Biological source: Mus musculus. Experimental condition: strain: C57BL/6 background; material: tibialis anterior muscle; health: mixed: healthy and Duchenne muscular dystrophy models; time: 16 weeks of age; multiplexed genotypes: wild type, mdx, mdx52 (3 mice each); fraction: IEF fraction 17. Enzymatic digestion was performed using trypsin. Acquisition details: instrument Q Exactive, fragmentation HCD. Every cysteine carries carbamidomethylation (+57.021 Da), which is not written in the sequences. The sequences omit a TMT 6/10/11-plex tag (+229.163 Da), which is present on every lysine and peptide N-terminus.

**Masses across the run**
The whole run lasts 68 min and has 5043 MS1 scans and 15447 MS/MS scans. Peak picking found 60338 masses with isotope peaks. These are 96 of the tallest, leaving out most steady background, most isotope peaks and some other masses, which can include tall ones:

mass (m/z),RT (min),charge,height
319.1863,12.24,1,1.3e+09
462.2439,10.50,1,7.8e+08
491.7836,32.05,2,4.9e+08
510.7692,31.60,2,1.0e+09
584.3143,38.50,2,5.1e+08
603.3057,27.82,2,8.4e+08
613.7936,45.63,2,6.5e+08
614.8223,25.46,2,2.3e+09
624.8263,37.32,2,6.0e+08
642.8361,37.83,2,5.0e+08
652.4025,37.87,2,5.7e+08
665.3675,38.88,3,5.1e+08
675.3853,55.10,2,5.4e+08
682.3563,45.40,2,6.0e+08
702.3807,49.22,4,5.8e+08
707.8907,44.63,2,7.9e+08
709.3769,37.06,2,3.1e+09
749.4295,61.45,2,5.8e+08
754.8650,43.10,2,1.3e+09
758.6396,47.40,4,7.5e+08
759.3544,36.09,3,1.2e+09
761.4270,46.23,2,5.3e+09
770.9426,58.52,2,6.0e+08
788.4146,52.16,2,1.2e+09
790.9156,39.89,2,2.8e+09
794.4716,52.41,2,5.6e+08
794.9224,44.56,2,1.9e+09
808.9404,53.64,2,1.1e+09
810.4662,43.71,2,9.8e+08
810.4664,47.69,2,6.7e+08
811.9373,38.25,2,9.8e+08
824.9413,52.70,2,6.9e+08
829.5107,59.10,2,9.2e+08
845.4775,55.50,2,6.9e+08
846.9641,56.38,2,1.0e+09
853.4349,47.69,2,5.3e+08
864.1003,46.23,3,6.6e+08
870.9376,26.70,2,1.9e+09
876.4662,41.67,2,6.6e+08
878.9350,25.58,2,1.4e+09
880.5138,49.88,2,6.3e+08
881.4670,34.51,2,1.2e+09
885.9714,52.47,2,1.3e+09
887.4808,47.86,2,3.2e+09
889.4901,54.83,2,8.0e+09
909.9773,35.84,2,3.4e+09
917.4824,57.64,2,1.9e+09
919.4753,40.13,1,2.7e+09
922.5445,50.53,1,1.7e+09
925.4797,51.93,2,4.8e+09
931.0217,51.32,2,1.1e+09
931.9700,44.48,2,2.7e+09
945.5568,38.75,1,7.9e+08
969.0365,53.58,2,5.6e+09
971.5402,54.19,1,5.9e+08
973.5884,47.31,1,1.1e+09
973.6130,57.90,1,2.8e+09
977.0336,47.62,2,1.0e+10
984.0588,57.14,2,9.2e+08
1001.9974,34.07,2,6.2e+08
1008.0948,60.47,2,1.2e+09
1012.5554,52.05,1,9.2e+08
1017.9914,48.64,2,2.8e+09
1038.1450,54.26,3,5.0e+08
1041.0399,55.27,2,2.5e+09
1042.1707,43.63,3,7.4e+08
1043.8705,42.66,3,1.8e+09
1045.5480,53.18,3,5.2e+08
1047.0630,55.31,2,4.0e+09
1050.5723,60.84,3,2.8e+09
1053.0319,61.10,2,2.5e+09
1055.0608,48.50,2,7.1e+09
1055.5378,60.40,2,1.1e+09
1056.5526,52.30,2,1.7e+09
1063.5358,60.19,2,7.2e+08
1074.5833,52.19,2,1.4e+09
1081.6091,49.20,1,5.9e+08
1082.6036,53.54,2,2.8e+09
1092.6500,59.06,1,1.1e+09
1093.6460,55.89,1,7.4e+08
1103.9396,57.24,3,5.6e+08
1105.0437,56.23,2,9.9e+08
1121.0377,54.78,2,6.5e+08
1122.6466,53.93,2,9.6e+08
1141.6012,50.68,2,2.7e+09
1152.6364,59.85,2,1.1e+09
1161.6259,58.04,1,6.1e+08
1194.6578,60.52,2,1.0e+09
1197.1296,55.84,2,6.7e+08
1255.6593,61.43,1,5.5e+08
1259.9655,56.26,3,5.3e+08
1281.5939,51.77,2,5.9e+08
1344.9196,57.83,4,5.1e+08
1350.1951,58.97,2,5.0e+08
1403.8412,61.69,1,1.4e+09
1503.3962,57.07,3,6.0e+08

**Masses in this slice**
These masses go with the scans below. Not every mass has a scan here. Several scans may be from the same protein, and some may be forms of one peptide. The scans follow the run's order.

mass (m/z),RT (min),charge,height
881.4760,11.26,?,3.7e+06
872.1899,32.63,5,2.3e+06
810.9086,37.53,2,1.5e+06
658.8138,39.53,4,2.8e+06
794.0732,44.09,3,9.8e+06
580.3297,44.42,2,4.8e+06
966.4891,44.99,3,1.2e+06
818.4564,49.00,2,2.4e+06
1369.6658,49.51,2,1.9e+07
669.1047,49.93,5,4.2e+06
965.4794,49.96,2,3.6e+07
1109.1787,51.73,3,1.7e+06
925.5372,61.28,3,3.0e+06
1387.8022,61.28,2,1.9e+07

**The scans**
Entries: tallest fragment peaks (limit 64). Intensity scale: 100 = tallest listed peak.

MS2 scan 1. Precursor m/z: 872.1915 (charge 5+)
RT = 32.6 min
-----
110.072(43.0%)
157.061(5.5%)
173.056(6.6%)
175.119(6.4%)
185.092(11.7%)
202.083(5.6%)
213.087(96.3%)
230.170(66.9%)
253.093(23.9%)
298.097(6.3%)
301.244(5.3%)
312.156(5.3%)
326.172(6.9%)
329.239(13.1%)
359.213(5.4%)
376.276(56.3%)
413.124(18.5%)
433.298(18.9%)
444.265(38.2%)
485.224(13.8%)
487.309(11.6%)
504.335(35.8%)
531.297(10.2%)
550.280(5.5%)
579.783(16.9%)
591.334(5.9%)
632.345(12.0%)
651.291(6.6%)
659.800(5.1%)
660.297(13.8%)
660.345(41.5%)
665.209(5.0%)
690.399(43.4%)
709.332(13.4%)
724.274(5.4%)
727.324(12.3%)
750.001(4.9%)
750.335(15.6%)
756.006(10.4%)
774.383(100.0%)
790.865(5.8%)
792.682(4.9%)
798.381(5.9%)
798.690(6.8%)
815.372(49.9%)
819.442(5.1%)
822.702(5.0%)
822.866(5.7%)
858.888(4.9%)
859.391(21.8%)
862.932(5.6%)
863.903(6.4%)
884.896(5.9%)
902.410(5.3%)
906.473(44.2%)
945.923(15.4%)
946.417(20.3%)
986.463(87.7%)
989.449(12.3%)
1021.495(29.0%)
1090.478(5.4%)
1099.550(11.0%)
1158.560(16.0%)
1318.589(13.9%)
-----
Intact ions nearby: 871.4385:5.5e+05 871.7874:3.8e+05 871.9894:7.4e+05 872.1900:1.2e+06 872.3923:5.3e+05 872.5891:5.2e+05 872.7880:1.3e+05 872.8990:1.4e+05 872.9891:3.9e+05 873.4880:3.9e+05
Matched peaks:
110.072  immonium H
185.092  SP internal
202.083  SN internal
213.087  PD internal
230.170  whole tag
253.093  DH internal
298.097  HC internal
301.244  a1
312.156  PDV internal
326.172  PDI internal
329.239  b1
376.276  y1
413.124  HCD internal
444.265  b2
487.309  y2-NH3
504.335  y2
531.297  b3
579.783  y8++
632.345  a4
651.291  y9-NH3++
659.800  y9++
660.297  y9++ iso1
660.345  b4
690.399  y4
709.332  y10++
724.274  PDVCHD internal
756.006  b18+++
774.383  b5
798.690  b19+++
815.372  y12++
819.442  y5
858.888  y13++
859.391  y13++ iso1
902.410  y14++
906.473  y6
945.923  y15++
946.417  y15++ iso1
986.463  b7
989.449  b15++
1021.495  y7
1099.550  b8
1158.560  y8
1318.589  y9
Proposed peptide: VDSENPDILTHCDHDSNSQASSSPDVCHDSEGEQK via the M+2 peak
Probability: 0.90
Not ruled out: VDSENPDILTHCDHDSN(+0.98)SQASSSPDVCHDSEGEQK via the M+1 peak (confidence 0.05)
Either deamidation, or the instrument picked a heavier isotope.
Source protein: Protein prune homolog 2 (Prune2, Q52KR3)

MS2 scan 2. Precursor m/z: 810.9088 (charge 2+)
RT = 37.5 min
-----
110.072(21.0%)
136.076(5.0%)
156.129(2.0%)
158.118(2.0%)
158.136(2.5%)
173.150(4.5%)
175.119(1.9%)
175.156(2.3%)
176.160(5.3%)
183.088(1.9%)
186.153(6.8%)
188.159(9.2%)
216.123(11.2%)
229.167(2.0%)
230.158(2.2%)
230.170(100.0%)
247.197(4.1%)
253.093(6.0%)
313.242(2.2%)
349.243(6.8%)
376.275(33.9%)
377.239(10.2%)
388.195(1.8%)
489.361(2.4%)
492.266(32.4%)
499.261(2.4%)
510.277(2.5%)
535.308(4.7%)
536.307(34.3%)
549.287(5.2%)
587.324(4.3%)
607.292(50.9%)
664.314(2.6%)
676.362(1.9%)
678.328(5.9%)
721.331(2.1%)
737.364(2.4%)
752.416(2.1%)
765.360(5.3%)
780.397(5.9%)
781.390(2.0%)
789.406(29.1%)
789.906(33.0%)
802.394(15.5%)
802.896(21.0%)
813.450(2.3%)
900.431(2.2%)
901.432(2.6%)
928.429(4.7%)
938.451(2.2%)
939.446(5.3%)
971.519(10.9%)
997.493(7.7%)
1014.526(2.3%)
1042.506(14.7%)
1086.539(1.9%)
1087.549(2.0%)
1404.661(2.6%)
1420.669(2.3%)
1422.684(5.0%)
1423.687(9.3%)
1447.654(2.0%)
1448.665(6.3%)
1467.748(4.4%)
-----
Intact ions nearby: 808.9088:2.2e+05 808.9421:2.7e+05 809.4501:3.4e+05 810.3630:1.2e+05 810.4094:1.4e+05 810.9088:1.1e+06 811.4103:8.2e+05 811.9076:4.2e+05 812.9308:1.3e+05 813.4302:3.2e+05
Matched peaks:
136.076  immonium Y
230.170  whole tag
349.243  a1
376.275  y1
377.239  b1
492.266  b2
536.307  y2
607.292  b3
664.314  b4
737.364  a5
765.360  b5
900.431  a6
901.432  a6 iso1
928.429  b6
Proposed peptide: FDDGTYRCK via the M+1 peak
Probability: 0.90
Source protein: Titin (Ttn, A2ASS6)

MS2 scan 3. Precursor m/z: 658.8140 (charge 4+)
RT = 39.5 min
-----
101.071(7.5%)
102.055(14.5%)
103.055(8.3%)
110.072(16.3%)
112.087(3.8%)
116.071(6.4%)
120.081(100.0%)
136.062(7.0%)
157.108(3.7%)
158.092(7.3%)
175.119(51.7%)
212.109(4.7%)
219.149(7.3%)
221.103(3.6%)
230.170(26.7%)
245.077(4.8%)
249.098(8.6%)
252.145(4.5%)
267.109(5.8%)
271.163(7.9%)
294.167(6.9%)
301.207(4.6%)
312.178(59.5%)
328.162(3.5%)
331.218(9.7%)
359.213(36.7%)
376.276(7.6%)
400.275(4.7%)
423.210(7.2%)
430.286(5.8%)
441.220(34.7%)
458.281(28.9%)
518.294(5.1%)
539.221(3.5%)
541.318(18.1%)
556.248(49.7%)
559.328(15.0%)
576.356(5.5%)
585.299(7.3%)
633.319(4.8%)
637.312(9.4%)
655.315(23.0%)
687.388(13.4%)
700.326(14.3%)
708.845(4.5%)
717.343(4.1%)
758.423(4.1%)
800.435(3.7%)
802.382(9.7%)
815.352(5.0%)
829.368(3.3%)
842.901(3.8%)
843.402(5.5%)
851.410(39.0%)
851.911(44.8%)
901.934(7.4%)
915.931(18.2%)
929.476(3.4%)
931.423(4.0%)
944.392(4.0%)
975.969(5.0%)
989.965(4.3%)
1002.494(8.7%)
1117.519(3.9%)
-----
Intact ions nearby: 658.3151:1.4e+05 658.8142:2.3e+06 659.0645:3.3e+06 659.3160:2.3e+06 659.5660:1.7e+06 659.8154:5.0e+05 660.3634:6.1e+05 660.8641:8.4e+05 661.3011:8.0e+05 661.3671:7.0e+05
Matched peaks:
101.071  immonium Q
102.055  immonium E
110.072  immonium H
112.087  immonium R-NH3
120.081  immonium F
157.108  y1-H2O
158.092  y1-NH3
175.119  y1
212.109  y3-H2O++
230.170  whole tag
245.077  ED internal
249.098  EH-H2O internal
267.109  EH internal
294.167  y2-H2O
312.178  y2
328.162  y5++
331.218  a1
359.213  b1
423.210  y3-H2O
430.286  a2
441.220  y3
458.281  b2
539.221  y4-NH3
541.318  b3-H2O
556.248  y4
559.328  b3
637.312  b9++
655.315  y5
687.388  b4
700.326  b10-NH3++
708.845  b10++
758.423  b5
802.382  y6
842.901  b13-NH3++
843.402  b13-NH3++ iso1
851.410  b13++
851.911  b13++ iso1
915.931  b14++
931.423  y7
1002.494  b7
1117.519  b8
Proposed peptide: EVTQAEDDRE(+14.02)LGDEFVDEHR
Probability: 0.80
Not ruled out: something else (confidence 0.20)
Source protein: Fibronectin type III and SPRY domain-containing protein 2 (Fsd2, Q8BZ52), if the peptide is right

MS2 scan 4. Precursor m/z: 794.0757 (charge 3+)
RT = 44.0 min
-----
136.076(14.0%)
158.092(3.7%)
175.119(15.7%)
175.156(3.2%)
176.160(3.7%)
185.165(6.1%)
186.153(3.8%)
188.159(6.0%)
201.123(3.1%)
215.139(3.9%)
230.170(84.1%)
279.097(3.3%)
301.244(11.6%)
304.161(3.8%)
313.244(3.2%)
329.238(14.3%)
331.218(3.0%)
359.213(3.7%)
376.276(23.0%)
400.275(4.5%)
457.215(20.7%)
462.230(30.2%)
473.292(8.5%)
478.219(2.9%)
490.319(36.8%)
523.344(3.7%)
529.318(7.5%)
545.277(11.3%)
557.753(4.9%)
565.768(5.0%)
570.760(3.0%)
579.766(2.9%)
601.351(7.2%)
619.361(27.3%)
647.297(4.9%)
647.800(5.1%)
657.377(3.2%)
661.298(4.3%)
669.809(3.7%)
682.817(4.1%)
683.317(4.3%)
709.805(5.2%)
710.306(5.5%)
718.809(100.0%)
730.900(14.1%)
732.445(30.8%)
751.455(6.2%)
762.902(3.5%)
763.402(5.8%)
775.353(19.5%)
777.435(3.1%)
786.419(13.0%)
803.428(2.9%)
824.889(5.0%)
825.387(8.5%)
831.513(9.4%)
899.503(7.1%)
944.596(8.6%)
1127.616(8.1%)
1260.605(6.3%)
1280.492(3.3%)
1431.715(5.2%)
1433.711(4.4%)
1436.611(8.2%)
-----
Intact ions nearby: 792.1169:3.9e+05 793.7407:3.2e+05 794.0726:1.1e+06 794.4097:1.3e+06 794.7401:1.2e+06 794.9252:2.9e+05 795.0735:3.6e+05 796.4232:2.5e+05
Matched peaks:
136.076  immonium Y
230.170  whole tag
279.097  YD internal
331.218  a1
359.213  b1
376.276  y1
457.215  b6++
473.292  y2-NH3
490.319  y2
545.277  b3
570.760  b9-H2O++
579.766  b9++
601.351  y3-H2O
619.361  y3
661.298  b10++
709.805  b11-H2O++
710.306  b11-H2O++ iso1
718.809  b11++
732.445  y4
775.353  b12++
824.889  b13++
825.387  b13++ iso1
831.513  y5
944.596  y6
1436.611  b11
Proposed peptide: EADRN(-17.03)DSGTYDLVLENK
Probability: 0.70
Not ruled out: something else (confidence 0.30)
Source protein: Titin (Ttn, A2ASS6), if the peptide is right

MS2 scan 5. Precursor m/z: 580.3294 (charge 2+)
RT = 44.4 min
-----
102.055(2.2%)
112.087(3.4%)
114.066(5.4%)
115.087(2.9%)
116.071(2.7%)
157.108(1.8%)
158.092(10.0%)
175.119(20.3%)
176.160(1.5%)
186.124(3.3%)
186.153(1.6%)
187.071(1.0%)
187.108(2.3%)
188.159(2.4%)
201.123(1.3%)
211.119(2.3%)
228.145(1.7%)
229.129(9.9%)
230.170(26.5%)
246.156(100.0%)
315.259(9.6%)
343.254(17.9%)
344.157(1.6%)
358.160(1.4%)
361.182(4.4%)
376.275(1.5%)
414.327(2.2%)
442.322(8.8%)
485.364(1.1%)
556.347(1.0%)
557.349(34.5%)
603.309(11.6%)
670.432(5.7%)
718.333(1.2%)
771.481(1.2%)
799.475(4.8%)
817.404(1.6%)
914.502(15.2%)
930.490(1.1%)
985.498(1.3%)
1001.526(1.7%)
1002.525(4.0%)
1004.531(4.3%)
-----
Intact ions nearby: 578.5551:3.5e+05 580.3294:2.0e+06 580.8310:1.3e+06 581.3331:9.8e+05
Matched peaks:
102.055  immonium E
112.087  immonium R-NH3
157.108  y1-H2O
158.092  y1-NH3
175.119  y1
187.071  DA internal
228.145  y2-H2O
229.129  y2-NH3
230.170  whole tag
246.156  y2
315.259  a1
343.254  b1
344.157  y3-NH3
358.160  DIE internal
361.182  y3
414.327  a2
442.322  b2
557.349  b3
603.309  y5
670.432  b4
718.333  y6
771.481  a5
799.475  b5
817.404  y7
914.502  b6
Proposed peptide: LVDIEDAR
Probability: 0.99
Source protein: Sodium/hydrogen exchanger 8 (Slc9a8, Q8R4D1)

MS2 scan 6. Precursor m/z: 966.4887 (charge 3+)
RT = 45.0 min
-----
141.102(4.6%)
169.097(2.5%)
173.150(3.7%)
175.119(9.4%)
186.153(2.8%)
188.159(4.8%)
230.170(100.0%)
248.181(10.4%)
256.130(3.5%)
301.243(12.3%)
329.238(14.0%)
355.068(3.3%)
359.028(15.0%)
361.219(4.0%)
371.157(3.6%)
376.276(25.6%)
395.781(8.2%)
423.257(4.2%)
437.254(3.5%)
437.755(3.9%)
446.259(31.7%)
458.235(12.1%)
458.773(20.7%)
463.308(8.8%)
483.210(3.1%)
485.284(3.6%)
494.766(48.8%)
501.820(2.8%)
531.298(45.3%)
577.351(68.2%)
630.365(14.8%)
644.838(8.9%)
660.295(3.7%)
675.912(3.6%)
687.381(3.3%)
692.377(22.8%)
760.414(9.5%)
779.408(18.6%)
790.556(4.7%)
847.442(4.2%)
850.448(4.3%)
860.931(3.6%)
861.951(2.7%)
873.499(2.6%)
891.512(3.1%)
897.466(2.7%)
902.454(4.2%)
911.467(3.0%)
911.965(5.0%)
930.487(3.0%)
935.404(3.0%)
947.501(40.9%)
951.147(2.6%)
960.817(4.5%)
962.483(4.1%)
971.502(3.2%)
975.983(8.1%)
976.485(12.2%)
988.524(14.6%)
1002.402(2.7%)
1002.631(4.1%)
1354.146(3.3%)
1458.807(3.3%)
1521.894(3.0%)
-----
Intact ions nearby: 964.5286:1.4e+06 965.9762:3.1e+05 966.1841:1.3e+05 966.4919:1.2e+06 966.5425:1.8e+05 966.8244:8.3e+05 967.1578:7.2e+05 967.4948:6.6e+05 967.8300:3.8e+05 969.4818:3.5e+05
Matched peaks:
141.102  PA-CO internal
169.097  PA internal
230.170  whole tag
256.130  PAS internal
301.243  a1
329.238  b1
371.157  PASD internal
376.276  y1
437.254  b6++
437.755  b6++ iso1
458.235  DVSR internal
463.308  y2
494.766  b7++
531.298  b3
577.351  y4
630.365  b4
644.838  b10++
692.377  y5
779.408  y6
850.448  y7
860.931  b13++
873.499  b6
902.454  b14-H2O++
911.467  b14++
911.965  b14++ iso1
947.501  y8
960.817  precursor-NH3+++
971.502  b7-NH3
975.983  b15++
976.485  b15++ iso1
988.524  b7
Proposed peptide: VSDVSRDSVNLTW(+31.99)TEPASDGGSK
Probability: 0.85
Not ruled out: something else (confidence 0.15)
Source protein: Titin (Ttn, A2ASS6)

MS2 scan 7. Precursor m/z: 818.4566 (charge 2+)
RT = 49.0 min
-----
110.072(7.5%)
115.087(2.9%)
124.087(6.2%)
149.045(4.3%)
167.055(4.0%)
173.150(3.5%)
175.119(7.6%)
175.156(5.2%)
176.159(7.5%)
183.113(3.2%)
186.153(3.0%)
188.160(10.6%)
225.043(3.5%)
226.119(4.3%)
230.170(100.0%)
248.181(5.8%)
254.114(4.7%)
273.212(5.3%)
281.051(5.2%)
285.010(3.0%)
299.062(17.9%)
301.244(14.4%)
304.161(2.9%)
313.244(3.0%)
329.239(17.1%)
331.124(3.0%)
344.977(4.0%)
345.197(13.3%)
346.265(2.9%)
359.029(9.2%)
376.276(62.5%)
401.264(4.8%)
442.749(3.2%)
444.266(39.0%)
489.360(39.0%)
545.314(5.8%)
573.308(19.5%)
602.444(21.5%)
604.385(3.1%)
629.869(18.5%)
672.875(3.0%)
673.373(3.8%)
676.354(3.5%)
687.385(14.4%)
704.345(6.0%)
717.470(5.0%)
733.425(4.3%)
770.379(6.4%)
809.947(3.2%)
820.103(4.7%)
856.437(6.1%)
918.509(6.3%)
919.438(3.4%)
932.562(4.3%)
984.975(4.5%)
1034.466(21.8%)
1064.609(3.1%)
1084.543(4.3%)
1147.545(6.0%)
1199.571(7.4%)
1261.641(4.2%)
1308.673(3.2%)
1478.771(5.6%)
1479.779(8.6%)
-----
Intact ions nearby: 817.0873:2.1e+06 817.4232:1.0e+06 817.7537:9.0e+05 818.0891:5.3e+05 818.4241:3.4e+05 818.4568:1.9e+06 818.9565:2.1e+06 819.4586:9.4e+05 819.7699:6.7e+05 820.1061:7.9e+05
Matched peaks:
230.170  whole tag
301.244  a1
329.239  b1
331.124  SQD internal
376.276  y1
444.266  b2
489.360  y2
545.314  a3
573.308  b3
602.444  y3
676.354  a4
704.345  b4
717.470  y4
809.947  precursor-NH3++
919.438  b6
932.562  y6
1034.466  b7
1147.545  b8
Proposed peptide: VDEMSQDIIK
Probability: 0.99
Source protein: Eukaryotic translation initiation factor 3 subunit H (Eif3h, Q91WK2)

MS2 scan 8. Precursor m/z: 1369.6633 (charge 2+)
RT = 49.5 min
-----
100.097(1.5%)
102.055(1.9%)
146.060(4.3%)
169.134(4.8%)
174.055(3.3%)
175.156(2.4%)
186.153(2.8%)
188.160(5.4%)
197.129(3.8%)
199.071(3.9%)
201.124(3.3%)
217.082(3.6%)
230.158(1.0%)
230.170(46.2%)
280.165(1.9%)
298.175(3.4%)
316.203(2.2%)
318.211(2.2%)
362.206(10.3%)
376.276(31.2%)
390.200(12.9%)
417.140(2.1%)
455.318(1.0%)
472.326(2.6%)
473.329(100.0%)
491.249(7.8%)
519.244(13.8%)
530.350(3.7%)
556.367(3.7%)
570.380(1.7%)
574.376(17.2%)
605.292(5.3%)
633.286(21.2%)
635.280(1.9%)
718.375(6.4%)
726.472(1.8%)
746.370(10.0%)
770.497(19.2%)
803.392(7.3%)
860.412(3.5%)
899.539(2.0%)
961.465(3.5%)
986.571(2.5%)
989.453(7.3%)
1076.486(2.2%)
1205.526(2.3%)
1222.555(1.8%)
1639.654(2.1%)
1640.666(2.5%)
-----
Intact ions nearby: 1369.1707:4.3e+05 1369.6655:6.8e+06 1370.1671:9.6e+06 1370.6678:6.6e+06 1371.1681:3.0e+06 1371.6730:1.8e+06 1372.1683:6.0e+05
Matched peaks:
102.055  immonium E
169.134  PV-CO internal
197.129  PV internal
199.071  ES-H2O internal
201.124  IS internal
217.082  ES internal
230.170  whole tag
280.165  PVT-H2O internal
298.175  PVT internal
362.206  a1
376.276  y1
390.200  b1
455.318  y2-H2O
473.329  y2
491.249  a2
519.244  b2
556.367  y3-H2O
574.376  y3
605.292  a3
633.286  b3
718.375  a4
746.370  b4
770.497  y5
803.392  b5
860.412  b6
899.539  y6
961.465  a7
986.571  y7
989.453  b7
1076.486  b8
1205.526  b9
Proposed peptide: CENLGGESEW(+31.99)SEISEPVTPK
Probability: 0.85
Not ruled out: something else (confidence 0.15)
Source protein: Titin (Ttn, A2ASS6)

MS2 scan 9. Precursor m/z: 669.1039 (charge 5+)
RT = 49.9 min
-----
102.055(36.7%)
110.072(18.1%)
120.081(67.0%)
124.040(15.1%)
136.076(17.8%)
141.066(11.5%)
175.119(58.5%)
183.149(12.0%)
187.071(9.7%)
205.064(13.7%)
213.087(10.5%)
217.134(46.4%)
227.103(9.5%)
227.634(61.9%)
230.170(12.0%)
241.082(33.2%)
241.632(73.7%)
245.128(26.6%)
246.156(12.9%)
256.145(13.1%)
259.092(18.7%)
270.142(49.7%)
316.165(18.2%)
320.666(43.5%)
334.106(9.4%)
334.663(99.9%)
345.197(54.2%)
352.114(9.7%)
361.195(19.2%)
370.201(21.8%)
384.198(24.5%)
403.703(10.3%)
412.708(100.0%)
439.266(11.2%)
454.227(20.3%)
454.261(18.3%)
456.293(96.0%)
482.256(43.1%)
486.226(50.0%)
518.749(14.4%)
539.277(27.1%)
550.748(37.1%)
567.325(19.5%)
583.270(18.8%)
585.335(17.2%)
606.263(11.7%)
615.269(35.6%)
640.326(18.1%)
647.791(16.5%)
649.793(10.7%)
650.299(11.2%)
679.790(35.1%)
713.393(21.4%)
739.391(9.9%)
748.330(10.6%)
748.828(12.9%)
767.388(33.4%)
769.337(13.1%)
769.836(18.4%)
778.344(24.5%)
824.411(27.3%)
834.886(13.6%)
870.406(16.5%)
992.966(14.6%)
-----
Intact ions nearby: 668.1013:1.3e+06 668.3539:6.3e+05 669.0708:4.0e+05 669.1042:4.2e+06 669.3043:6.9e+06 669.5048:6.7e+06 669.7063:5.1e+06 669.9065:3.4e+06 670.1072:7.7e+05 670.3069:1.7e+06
Matched peaks:
102.055  immonium E
110.072  immonium H
120.081  immonium F
175.119  y1
187.071  GE internal
205.064  GM(+15.99) internal
217.134  PF-CO internal
227.103  EP internal
230.170  whole tag
241.082  EE-H2O internal
241.632  b2++
245.128  PF internal
246.156  y2
259.092  EE internal
270.142  b3++
316.165  PFA internal
334.106  GM(+15.99)E internal
334.663  b4++
345.197  b1
384.198  b5++
403.703  b6-H2O++
412.708  b6++
439.266  y4-NH3
454.261  a2
456.293  y4
482.256  b2
486.226  b7++
539.277  b3
550.748  b8++
567.325  y5-H2O
585.335  y5
606.263  b9-H2O++
615.269  b9++
679.790  b10++
713.393  y6
739.391  a5
767.388  b5
769.337  y14-H2O++
769.836  y14-NH3++
778.344  y14++
824.411  b6
834.886  y15++
870.406  y16++
Proposed peptide: DHGEVGM(+15.99)EEEPFALGAEASNFQQEPIAR, carrying a calcium ion in place of two protons (+37.947 Da) at an undetermined site
Probability: 0.90
Source protein: Synaptopodin (Synpo, Q8CC35)

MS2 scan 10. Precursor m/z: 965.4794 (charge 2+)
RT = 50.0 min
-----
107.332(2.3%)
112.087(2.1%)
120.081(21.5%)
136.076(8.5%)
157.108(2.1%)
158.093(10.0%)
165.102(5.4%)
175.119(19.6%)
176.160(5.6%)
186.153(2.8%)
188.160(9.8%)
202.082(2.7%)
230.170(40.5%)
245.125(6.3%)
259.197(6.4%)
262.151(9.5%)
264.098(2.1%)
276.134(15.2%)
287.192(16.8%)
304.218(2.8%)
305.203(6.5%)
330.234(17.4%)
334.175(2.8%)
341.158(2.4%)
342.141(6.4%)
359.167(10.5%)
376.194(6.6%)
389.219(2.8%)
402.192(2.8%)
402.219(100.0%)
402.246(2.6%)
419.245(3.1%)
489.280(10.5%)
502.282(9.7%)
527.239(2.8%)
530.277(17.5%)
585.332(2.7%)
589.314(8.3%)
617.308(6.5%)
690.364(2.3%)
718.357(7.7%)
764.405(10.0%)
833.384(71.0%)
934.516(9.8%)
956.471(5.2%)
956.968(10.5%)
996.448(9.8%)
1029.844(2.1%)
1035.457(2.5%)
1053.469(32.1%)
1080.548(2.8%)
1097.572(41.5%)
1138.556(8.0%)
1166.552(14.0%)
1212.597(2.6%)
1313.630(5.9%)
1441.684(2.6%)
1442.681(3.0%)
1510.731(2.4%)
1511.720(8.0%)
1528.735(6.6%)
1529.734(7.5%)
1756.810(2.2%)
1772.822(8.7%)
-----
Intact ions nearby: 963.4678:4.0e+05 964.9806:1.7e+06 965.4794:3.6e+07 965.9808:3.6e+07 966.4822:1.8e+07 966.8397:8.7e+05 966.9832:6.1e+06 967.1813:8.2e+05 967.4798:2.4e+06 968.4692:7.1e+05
Matched peaks:
112.087  immonium R-NH3
120.081  immonium F
136.076  immonium Y
157.108  y1-H2O
158.093  y1-NH3
175.119  y1
202.082  NS internal
230.170  whole tag
245.125  y2-NH3
259.197  a1
262.151  y2
276.134  FQ internal
287.192  b1
334.175  YGI internal
359.167  y3-NH3
376.194  y3
389.219  IFQ internal
402.219  b2
489.280  y4
502.282  a3
530.277  b3
589.314  a4
617.308  b4
690.364  a5
718.357  b5
764.405  y6
833.384  b6
934.516  y8
956.471  precursor-H2O++
956.968  precursor-NH3++
996.448  b7
1035.457  b8-H2O
1053.469  b8
1080.548  y9-NH3
1097.572  y9
1138.556  a9
1166.552  b9
1212.597  y10
1313.630  b10
1441.684  b11
1442.681  b11 iso1
1510.731  y13-H2O
1511.720  y13-NH3
1528.735  y13
1529.734  y13 iso1
Proposed peptide: GDQSTDYGIFQINSR
Probability: 0.99
Source protein: Lysozyme C-2 (Lyz2, P08905)

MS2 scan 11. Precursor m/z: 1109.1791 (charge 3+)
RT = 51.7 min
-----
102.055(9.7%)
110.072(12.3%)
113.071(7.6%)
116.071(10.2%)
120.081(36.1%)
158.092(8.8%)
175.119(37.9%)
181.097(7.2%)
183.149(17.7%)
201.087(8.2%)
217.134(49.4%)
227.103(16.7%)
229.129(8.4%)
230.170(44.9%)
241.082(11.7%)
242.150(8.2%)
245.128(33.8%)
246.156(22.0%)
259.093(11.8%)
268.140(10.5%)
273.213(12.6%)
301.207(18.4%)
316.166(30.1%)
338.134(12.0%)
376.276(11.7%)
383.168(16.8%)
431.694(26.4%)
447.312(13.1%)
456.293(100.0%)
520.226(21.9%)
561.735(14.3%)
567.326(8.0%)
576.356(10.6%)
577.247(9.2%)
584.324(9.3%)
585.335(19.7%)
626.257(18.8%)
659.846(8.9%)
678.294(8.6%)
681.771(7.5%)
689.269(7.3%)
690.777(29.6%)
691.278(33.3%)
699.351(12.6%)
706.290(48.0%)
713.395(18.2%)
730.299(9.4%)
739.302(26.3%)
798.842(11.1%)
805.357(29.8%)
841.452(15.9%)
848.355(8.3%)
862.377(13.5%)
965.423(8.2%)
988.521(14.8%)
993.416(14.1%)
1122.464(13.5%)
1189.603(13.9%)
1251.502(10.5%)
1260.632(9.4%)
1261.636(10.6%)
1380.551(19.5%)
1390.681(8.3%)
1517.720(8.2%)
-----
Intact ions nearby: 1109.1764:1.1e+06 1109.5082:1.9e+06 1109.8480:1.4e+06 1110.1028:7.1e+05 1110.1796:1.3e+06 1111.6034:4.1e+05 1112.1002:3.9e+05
Compared with scan 9, the neutral mass is about 15.97 Da lighter. Recurring here: scan 9's y1, y2, y4, y5 and y6.
Matched peaks:
102.055  immonium E
110.072  immonium H
120.081  immonium F
158.092  y1-NH3
175.119  y1
201.087  AE internal
217.134  PF-CO internal
227.103  EP internal
229.129  y2-NH3
230.170  whole tag
241.082  EE-H2O internal
242.150  ALG internal
245.128  PF internal
246.156  y2
259.093  EE internal
316.166  PFA internal
431.694  b6++
456.293  y4
561.735  b8++
567.326  y5-H2O
577.247  b3
585.335  y5
626.257  b9++
681.771  b10-H2O++
690.777  b10++
691.278  b10++ iso1
706.290  b4
713.395  y6
730.299  b11-H2O++
739.302  b11++
805.357  b5
841.452  y7
848.355  b13++
862.377  b6
965.423  a7
988.521  y8
993.416  b7
1122.464  b8
1189.603  y10
1251.502  b9
1260.632  y11
1261.636  y11 iso1
1380.551  b10
1517.720  y14
Proposed peptide: DHGEVGMEEEPFALGAEASNFQQEPIAR with a potassium ion in place of a proton (+37.956 Da) (unlocalised)
Probability: 0.90
Source protein: Synaptopodin (Synpo, Q8CC35)

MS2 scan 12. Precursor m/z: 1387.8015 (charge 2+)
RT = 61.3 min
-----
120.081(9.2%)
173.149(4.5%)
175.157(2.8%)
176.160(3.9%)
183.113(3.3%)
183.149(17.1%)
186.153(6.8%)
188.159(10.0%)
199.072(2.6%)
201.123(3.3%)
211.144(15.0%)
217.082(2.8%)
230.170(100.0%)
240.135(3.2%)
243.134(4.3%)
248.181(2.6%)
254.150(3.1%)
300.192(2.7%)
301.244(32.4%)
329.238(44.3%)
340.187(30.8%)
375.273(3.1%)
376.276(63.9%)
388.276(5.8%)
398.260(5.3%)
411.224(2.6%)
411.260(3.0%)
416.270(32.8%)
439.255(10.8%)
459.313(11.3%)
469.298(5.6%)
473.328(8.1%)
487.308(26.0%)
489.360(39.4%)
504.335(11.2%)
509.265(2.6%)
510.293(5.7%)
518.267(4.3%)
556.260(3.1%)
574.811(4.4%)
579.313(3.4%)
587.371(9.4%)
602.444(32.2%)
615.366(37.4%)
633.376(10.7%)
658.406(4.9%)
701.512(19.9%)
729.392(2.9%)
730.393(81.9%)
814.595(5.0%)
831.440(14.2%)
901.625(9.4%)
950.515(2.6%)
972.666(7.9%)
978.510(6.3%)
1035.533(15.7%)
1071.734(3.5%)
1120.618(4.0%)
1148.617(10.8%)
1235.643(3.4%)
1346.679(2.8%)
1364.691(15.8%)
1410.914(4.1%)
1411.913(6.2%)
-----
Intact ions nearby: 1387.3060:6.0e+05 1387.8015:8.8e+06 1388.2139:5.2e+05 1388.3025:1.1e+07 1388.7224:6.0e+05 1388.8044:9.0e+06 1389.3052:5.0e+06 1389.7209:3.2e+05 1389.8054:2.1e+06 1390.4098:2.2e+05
Matched peaks:
120.081  immonium F
183.113  IS-H2O internal
183.149  PL-CO internal
199.072  N(+0.98)T-H2O internal
201.123  IS internal
211.144  PL internal
217.082  N(+0.98)T internal
230.170  whole tag
243.134  LE internal
300.192  SIV internal
301.244  a1
329.238  b1
340.187  EPL internal
376.276  y1
388.276  a2
398.260  b2-H2O
416.270  b2
439.255  PLEV internal
459.313  a3
469.298  b3-H2O
487.308  b3
489.360  y2
510.293  PLEVA internal
587.371  a4
602.444  y3
615.366  b4
701.512  y4
730.393  b5
814.595  y5
831.440  b6
901.625  y6
950.515  a7
972.666  y7
978.510  b7
1035.533  b8
1071.734  y8
1120.618  a9
1148.617  b9
1235.643  b10
1346.679  b11-H2O
1364.691  b11
1410.914  y11
1411.913  y11 iso1
Proposed peptide: VSAQN(+0.98)TFGISEPLEVASIVIIK
Probability: 0.98
Source protein: Titin (Ttn, A2ASS6)

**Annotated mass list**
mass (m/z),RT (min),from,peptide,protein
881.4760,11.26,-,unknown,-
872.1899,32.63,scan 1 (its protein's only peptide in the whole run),VDSENPDILTHCDHDSNSQASSSPDVCHDSEGEQK via the M+2 peak,Prune2 (rests on one peptide)
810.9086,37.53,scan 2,FDDGTYRCK via the M+1 peak,Ttn
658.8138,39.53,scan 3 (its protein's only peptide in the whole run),EVTQAEDDRE(+14.02)LGDEFVDEHR (uncertain),"Fsd2, if the peptide is right (rests on one peptide)"
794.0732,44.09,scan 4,EADRN(-17.03)DSGTYDLVLENK (uncertain),"Ttn, if the peptide is right"
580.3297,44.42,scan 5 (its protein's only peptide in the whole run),LVDIEDAR,Slc9a8 (rests on one peptide)
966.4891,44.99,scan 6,VSDVSRDSVNLTW(+31.99)TEPASDGGSK,Ttn
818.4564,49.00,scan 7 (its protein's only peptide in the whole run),VDEMSQDIIK,Eif3h (rests on one peptide)
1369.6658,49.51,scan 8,CENLGGESEW(+31.99)SEISEPVTPK,Ttn
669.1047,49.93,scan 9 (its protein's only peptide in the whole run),DHGEVGM(+15.99)EEEPFALGAEASNFQQEPIAR + a calcium ion in place of two protons (+37.947 Da) (site open),Synpo (rests on one peptide)
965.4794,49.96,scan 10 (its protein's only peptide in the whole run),GDQSTDYGIFQINSR,Lyz2 (rests on one peptide)
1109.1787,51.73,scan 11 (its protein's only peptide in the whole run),"DHGEVGMEEEPFALGAEASNFQQEPIAR plus a potassium ion in place of a proton (+37.956 Da), site not determined",Synpo (rests on one peptide)
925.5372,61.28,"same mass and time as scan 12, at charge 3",VSAQN(+0.98)TFGISEPLEVASIVIIK,Ttn
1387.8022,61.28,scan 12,VSAQN(+0.98)TFGISEPLEVASIVIIK,Ttn

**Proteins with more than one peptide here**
- Scans 2, 6, 8 and 12: 4 peptides of Titin (Ttn, A2ASS6). These scans cover residues 32587-32608, 32690-32709, 32919-32941 and 33423-33431 of its 35213 residues. Scan 4 may belong here too.